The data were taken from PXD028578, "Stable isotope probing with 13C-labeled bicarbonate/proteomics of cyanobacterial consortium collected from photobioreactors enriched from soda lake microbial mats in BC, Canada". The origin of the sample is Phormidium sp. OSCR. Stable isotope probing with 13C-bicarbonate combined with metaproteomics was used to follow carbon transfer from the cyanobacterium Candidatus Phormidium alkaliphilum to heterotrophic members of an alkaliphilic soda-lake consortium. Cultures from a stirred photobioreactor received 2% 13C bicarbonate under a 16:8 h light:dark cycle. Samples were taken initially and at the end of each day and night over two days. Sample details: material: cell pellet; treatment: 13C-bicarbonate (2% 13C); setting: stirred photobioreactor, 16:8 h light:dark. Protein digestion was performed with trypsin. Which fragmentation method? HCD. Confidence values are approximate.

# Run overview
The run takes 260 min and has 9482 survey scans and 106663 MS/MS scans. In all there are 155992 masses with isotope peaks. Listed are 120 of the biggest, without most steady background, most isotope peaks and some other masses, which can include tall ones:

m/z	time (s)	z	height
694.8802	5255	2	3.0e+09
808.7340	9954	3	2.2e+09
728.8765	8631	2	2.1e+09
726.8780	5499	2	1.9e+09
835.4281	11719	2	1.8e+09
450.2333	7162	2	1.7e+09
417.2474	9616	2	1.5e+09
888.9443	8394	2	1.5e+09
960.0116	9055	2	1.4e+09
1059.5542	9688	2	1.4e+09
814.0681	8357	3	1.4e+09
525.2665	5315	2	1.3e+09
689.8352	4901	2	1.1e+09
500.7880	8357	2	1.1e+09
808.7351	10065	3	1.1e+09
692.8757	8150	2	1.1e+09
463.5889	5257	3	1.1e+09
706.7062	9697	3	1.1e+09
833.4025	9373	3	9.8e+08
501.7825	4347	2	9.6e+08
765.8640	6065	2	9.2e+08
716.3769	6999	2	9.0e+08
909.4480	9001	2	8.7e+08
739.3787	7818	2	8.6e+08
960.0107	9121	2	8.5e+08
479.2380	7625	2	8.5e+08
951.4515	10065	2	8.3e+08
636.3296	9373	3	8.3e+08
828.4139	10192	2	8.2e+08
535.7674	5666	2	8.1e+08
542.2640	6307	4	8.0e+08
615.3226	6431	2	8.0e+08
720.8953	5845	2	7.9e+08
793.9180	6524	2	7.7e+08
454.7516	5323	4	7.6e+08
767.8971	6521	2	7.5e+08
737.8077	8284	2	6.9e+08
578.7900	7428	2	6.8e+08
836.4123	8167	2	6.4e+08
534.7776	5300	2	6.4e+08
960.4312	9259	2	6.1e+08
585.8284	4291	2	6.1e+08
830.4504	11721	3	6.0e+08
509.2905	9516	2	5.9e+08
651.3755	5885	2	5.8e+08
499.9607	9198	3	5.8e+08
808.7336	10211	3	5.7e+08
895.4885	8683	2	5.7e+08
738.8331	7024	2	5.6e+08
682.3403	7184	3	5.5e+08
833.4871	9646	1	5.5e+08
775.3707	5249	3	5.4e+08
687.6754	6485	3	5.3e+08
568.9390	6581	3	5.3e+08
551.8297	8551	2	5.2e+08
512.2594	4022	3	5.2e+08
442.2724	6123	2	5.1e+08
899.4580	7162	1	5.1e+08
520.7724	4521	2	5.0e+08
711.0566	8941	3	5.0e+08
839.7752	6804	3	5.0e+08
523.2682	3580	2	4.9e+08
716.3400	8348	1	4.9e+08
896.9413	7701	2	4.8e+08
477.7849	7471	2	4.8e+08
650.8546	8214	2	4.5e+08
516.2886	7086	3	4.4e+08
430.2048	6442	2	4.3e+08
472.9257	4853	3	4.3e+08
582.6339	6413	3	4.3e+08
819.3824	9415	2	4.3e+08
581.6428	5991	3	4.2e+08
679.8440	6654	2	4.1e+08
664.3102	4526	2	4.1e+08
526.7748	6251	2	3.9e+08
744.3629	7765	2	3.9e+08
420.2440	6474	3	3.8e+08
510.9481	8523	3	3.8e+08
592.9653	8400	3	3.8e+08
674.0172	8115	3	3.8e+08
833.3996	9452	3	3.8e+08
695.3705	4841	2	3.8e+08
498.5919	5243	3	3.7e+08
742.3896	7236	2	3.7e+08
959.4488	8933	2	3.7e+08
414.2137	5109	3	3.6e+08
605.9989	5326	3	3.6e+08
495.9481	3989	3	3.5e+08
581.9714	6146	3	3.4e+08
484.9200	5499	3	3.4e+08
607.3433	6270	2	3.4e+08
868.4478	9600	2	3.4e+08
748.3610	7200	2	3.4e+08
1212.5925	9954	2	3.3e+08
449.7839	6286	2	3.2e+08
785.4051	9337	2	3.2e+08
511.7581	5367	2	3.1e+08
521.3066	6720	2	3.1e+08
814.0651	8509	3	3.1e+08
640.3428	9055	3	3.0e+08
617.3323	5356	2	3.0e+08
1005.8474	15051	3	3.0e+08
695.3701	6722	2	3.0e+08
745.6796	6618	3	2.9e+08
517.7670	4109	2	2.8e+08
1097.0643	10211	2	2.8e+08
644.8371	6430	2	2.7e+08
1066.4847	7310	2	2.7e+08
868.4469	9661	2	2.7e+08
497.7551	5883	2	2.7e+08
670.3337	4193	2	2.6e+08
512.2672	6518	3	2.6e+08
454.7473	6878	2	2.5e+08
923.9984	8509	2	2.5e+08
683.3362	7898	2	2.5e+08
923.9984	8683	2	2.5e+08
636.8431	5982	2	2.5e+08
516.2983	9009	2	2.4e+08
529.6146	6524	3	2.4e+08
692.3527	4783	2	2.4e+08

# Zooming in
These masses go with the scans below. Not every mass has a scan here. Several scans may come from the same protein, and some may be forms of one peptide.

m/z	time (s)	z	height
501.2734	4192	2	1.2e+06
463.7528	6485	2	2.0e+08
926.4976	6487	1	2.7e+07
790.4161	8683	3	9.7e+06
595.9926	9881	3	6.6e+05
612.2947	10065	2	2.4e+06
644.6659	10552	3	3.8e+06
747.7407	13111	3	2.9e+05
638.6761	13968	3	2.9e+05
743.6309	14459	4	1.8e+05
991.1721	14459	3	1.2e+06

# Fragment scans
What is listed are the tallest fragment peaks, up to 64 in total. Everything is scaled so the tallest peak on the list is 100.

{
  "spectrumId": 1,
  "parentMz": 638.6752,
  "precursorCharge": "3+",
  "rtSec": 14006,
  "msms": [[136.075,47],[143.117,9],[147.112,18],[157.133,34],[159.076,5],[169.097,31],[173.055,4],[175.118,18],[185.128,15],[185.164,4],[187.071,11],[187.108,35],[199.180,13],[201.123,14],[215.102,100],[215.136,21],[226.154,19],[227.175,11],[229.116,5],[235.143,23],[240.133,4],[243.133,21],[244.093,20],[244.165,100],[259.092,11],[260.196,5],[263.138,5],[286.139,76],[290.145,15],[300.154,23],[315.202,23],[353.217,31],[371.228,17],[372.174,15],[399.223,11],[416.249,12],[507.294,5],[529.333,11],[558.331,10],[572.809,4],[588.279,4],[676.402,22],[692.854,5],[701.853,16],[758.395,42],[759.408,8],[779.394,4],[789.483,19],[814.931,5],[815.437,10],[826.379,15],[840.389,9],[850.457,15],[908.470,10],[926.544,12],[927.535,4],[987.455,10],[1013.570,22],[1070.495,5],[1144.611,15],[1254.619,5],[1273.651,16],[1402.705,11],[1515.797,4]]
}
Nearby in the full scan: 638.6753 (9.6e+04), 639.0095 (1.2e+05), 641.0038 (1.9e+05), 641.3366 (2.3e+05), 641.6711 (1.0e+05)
Suggested sequence: VDAILEEMSHLFLTAPK
Certainty: 99%
Explained peaks: y1 147.112; y2 244.165; y3 315.202; y4 416.249; y5 529.333; y6 676.402; y7 789.483; y8 926.544; y9 1013.570; y9++ 507.294; y10 1144.611; y10++ 572.809; y11 1273.651; y12 1402.705; y12++ 701.853; y13 1515.797; y13++ 758.395; y14++ 814.931; y15++ 850.457; b2 215.102; b3 286.139; b4 399.223; y2-H2O 226.154; y12-H2O++ 692.854; a2 187.108; a4 371.228; AI-CO internal 157.133; DA-CO internal 159.076; AP internal 169.097; AI internal 185.128; DA internal 187.071; IL-CO internal 199.180; IL internal 227.175; LE internal 243.133; EE internal 259.092; DAI internal 300.154; LEE internal 372.174; y14++ isotope 815.437

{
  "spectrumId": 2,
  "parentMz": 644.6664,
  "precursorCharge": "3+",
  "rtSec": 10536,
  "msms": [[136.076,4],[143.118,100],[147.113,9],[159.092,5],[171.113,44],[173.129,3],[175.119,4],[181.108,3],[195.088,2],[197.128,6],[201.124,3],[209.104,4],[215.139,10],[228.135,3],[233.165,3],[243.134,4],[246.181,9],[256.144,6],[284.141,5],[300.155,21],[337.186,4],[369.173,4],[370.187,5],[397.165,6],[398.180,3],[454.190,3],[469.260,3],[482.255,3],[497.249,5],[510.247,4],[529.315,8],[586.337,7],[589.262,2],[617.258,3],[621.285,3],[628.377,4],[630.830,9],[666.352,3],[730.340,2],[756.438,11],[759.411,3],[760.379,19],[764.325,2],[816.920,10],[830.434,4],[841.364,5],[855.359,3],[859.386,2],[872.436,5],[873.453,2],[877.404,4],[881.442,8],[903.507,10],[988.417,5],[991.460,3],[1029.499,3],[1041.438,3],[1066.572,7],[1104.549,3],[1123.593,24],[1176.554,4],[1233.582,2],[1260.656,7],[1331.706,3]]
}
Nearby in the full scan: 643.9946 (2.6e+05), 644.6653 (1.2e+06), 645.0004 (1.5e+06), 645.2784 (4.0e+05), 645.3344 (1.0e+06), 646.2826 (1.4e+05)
Suggested sequence: no peptide assigned

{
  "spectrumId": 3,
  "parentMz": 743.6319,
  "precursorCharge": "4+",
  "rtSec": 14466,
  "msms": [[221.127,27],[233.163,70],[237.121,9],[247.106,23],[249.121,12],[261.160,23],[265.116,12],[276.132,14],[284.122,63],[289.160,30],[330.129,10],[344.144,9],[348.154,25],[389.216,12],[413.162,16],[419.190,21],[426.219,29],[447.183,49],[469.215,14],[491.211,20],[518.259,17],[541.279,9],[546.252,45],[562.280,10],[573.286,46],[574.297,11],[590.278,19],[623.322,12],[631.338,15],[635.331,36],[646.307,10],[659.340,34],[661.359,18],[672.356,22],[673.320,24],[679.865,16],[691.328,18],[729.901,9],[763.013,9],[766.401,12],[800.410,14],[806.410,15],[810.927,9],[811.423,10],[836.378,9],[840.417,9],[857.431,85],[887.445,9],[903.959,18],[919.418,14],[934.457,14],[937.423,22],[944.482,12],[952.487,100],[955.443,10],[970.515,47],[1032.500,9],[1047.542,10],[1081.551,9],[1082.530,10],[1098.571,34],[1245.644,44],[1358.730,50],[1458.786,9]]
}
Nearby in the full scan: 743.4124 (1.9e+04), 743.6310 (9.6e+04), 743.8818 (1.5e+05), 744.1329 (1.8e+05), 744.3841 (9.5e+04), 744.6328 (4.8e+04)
Suggested sequence: FIDN[Deamidated]VTYTLPGEYVLFQLGQVFHNR
Certainty: 95%
Explained peaks: y2 289.160; y3 426.219; y4 573.286; y5 672.356; y6 800.410; y7 857.431; y8 970.515; y9 1098.571; y10 1245.644; y10++ 623.322; y11 1358.730; y11++ 679.865; y13++ 810.927; y15++ 903.959; y16++ 952.487; y16+++ 635.331; b2 261.160; b4 491.211; b5 590.278; b6 691.328; b8 955.443; y7-NH3 840.417; y9-NH3 1081.551; y9-NH3++ 541.279; b6-H2O 673.320; b7-H2O 836.378; b8-H2O 937.423; a2 233.163; a5 562.280; TY-CO internal 237.121; TY-H2O internal 247.106; TY internal 265.116; FQ internal 276.132; PGE internal 284.122; DN[Deamidated]V internal 330.129; IDN[Deamidated] internal 344.144; LFQ internal 389.216; PGEY internal 447.183; PGEYV internal 546.252; PGEYVL internal 659.340; y13++ isotope 811.423

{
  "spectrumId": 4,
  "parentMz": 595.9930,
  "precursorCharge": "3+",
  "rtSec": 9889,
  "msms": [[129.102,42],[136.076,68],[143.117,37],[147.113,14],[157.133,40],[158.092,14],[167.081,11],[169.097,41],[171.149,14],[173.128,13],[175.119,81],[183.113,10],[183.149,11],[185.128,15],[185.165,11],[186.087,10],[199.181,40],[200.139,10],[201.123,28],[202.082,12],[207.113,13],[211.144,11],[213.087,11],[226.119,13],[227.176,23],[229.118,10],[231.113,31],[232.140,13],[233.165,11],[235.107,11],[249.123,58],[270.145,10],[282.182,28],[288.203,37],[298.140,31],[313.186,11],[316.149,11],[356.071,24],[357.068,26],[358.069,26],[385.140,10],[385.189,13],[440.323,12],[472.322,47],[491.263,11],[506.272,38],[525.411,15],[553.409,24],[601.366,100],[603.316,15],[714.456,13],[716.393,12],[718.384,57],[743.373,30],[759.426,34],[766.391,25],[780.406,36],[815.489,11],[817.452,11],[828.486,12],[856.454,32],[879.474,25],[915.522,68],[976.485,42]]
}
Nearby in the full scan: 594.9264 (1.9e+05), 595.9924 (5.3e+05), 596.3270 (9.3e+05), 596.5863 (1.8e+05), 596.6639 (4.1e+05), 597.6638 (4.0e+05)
Suggested sequence: unidentified

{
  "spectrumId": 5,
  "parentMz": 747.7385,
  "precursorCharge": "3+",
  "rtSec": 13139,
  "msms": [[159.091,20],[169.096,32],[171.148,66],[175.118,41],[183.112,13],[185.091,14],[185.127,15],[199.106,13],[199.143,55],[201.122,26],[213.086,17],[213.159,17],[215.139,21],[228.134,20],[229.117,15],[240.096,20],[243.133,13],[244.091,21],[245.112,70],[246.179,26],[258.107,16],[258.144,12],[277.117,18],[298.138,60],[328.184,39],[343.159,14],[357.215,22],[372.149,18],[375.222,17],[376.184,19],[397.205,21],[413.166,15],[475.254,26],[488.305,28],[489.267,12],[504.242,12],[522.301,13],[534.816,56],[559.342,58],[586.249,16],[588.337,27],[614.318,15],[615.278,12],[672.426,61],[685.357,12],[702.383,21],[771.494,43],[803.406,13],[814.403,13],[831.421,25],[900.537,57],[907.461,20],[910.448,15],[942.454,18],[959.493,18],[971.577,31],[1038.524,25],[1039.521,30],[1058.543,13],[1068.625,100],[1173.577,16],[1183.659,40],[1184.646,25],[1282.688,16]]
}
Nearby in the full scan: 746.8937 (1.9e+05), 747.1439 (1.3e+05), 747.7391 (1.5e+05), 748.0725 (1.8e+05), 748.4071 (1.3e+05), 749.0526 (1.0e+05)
Suggested sequence: VVEFLNEQVDPAEVLALEVK
Certainty: 99%
Explained peaks: y2 246.179; y3 375.222; y4 488.305; y5 559.342; y6 672.426; y7 771.494; y8 900.537; y9 971.577; y10 1068.625; y10++ 534.816; y11 1183.659; b2 199.143; b3 328.184; b4 475.254; b5 588.337; b6 702.383; b7 831.421; b9 1058.543; b10 1173.577; y3-H2O 357.215; b6-NH3 685.357; b7-NH3 814.403; b8-NH3 942.454; a2 171.148; PA internal 169.096; DP-CO internal 185.091; LA internal 185.127; VE-CO internal 201.122; DP internal 213.086; VL internal 213.159; LE-CO internal 215.139; LN internal 228.134; VE internal 229.117; EQ-H2O internal 240.096; LE internal 243.133; NE internal 244.091; EQ internal 258.107; EF internal 277.117; PAE internal 298.138; QVD internal 343.159; NEQ internal 372.149; VEF internal 376.184; PAEV internal 397.205; DPAE internal 413.166; VEFL internal 489.267; EFLN internal 504.242

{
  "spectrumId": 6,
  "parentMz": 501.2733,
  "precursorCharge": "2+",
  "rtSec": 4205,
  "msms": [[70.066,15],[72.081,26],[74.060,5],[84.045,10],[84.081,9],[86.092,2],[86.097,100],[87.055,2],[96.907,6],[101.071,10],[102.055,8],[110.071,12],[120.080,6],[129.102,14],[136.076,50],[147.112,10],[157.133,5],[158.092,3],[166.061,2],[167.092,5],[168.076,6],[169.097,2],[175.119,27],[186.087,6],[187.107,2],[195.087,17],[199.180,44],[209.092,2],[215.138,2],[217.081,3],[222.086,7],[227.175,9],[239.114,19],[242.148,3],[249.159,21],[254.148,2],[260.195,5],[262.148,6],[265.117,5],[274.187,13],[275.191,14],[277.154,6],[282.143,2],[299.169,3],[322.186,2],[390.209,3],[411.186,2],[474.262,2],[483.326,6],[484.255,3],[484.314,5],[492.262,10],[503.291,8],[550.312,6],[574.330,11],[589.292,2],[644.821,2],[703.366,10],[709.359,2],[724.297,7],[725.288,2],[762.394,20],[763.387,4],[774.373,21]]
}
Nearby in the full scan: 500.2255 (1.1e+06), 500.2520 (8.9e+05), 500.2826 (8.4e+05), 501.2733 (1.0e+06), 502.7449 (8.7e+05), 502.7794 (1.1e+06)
Suggested sequence: QGIEALQSR
Certainty: 99%
Explained peaks: y1 175.119; y2 262.148; y3 390.209; y4 503.291; y5 574.330; y6 703.366; b2 186.087; b3 299.169; b2-H2O 168.076; b3-NH3 282.143; b4-NH3 411.186; a1 101.071; a2 158.092; precursor-H2O++ 492.262; Imm-E-H2O 84.045; Imm-L/I 86.097; Imm-E 102.055

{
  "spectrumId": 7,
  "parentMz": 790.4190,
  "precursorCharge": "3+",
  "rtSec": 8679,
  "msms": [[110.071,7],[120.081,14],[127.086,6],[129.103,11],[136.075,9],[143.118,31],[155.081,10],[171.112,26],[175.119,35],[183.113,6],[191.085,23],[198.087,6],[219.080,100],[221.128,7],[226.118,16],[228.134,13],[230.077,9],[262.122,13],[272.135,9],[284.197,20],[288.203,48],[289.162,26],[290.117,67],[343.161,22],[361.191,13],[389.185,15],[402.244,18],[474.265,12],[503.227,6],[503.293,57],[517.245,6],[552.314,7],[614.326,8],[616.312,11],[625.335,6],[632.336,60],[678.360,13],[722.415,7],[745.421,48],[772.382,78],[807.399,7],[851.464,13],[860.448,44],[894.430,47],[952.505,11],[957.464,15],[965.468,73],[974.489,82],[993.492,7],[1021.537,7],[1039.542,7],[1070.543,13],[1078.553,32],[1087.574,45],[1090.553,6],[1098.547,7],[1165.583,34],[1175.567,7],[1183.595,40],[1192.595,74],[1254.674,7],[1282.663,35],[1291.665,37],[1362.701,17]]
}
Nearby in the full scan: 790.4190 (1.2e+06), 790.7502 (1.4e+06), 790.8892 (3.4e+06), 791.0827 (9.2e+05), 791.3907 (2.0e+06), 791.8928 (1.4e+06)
Suggested sequence: AVILTHSETSSGVLNDLETINR
Certainty: 99%
Explained peaks: y1 175.119; y2 289.162; y3 402.244; y4 503.293; y5 632.336; y6 745.421; y7 860.448; y8 974.489; y9 1087.574; b2 171.112; b3 284.197; b7 722.415; b8 851.464; b9 952.505; b10 1039.542; b12 1183.595; b13 1282.663; y2-NH3 272.135; y5-H2O 614.326; y8-NH3 957.464; y9-NH3 1070.543; b10-H2O 1021.537; b12-H2O 1165.583; a2 143.118; a13 1254.674; LN internal 228.134; ND internal 230.077; LND internal 343.161; Imm-H 110.071

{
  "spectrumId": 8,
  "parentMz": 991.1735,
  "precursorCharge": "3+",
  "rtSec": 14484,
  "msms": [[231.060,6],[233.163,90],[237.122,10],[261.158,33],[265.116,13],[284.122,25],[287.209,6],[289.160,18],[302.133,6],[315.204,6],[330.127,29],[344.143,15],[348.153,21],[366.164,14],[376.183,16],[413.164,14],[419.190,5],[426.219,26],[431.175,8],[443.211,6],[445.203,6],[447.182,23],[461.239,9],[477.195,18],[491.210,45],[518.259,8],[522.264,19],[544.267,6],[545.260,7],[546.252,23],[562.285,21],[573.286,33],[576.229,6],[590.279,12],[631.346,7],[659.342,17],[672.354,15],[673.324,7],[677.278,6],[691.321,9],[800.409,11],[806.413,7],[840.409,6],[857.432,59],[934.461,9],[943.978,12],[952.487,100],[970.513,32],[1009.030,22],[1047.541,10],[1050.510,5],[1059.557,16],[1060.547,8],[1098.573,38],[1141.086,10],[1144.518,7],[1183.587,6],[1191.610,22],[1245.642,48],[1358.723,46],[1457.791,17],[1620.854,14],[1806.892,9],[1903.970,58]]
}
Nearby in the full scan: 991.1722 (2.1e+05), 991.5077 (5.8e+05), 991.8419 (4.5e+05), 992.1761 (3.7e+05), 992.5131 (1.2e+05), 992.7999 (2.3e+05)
Same neutral mass as scan 3, at another charge and at about the same time. The peaks in common include scan 3's y5, y6, y7, y8, y9, y10, y11 and y16++.
Suggested sequence: FIDN[Deamidated]VTYTLPGEYVLFQLGQVFHNR
Certainty: 99%
Explained peaks: y2 289.160; y3 426.219; y4 573.286; y5 672.354; y6 800.409; y7 857.432; y8 970.513; y9 1098.573; y10 1245.642; y11 1358.723; y12 1457.791; y13 1620.854; y16 1903.970; y16++ 952.487; y17++ 1009.030; y18++ 1059.557; y19++ 1141.086; y20++ 1191.610; b2 261.158; b3 376.183; b4 491.210; b5 590.279; b6 691.321; y7-NH3 840.409; y16-NH3++ 943.978; b9-H2O 1050.510; a2 233.163; a5 562.285; DN[Deamidated] internal 231.060; TY-CO internal 237.122; TY internal 265.116; PGE internal 284.122; DN[Deamidated]V internal 330.127; IDN[Deamidated] internal 344.143; TYT-H2O internal 348.153; TYT internal 366.164; DN[Deamidated]VT internal 431.175; IDN[Deamidated]V internal 443.211; PGEY internal 447.182; PGEYV internal 546.252

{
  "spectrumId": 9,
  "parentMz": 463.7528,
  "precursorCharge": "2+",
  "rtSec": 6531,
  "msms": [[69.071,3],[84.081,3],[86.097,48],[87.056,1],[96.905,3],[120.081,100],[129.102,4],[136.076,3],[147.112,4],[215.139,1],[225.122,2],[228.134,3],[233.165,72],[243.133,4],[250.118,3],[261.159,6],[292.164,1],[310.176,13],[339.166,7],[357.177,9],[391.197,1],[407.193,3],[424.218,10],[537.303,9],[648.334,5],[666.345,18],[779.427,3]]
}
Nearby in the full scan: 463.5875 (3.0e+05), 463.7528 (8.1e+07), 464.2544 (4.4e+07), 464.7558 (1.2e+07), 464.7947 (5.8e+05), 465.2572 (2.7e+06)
Suggested sequence: FIELNYK
Certainty: 99%
Protein: Photosystem I reaction center subunit XII (NIES30_02970, A0A1U7JB89, Phormidium tenue)
Explained peaks: y1 147.112; y2 310.176; y3 424.218; y4 537.303; y5 666.345; y6 779.427; b2 261.159; y1-H2O 129.102; y2-H2O 292.164; y3-NH3 407.193; y5-H2O 648.334; a2 233.165; IE-CO internal 215.139; IE-H2O internal 225.122; LN internal 228.134; IE internal 243.133; ELN-H2O internal 339.166; ELN internal 357.177; LNY internal 391.197; Imm-K-NH3 84.081; Imm-L/I 86.097; Imm-N 87.056; Imm-F 120.081; Imm-Y 136.076

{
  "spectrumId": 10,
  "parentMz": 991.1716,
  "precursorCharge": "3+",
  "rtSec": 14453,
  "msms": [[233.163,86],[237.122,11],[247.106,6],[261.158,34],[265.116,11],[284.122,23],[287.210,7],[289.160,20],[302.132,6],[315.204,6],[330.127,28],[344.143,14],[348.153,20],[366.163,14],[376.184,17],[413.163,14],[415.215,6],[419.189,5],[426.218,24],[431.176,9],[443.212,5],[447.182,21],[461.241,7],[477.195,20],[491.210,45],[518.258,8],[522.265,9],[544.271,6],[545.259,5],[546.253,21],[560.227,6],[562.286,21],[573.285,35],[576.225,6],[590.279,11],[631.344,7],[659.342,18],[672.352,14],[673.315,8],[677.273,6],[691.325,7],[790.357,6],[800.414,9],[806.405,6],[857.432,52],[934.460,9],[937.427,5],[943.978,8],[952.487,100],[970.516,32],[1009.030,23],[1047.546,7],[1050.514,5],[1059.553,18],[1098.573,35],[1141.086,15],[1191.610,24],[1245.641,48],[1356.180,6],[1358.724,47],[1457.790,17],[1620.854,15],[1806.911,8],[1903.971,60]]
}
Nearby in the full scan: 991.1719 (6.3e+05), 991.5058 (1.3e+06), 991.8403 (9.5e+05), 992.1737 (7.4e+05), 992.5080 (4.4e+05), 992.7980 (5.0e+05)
The same neutral mass as scan 3, in a different charge state and at about the same time. Recurring here: that scan's y5, y6, y7, y8, y9, y10, y11 and y16++.
Suggested sequence: FIDN[Deamidated]VTYTLPGEYVLFQLGQVFHNR
Certainty: 99%
Explained peaks: y2 289.160; y3 426.218; y4 573.285; y5 672.352; y6 800.414; y7 857.432; y8 970.516; y9 1098.573; y10 1245.641; y11 1358.724; y12 1457.790; y13 1620.854; y15 1806.911; y16 1903.971; y16++ 952.487; y17++ 1009.030; y18++ 1059.553; y19++ 1141.086; y20++ 1191.610; y23++ 1356.180; b2 261.158; b3 376.184; b4 491.210; b5 590.279; b6 691.325; y16-NH3++ 943.978; b6-H2O 673.315; b8-H2O 937.427; b9-H2O 1050.514; a2 233.163; a5 562.286; TY-CO internal 237.122; TY-H2O internal 247.106; TY internal 265.116; PGE internal 284.122; DN[Deamidated]V internal 330.127; IDN[Deamidated] internal 344.143; TYT-H2O internal 348.153; TYT internal 366.163; DN[Deamidated]VT internal 431.176; IDN[Deamidated]V internal 443.212; PGEY internal 447.182; PGEYV internal 546.253

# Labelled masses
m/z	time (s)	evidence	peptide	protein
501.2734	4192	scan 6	QGIEALQSR	-
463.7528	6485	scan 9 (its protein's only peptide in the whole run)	FIELNYK	Photosystem I reaction center subunit XII (A0A1U7JB89) (rests on one peptide)
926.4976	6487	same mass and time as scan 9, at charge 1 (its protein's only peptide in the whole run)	FIELNYK	Photosystem I reaction center subunit XII (A0A1U7JB89) (rests on one peptide)
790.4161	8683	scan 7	AVILTHSETSSGVLNDLETINR	-
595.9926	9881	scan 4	unlabelled	-
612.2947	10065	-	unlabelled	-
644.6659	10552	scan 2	unlabelled	-
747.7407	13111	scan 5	VVEFLNEQVDPAEVLALEVK	-
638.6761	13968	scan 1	VDAILEEMSHLFLTAPK	-
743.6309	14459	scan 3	FIDN[Deamidated]VTYTLPGEYVLFQLGQVFHNR	-
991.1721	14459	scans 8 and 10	FIDN[Deamidated]VTYTLPGEYVLFQLGQVFHNR	-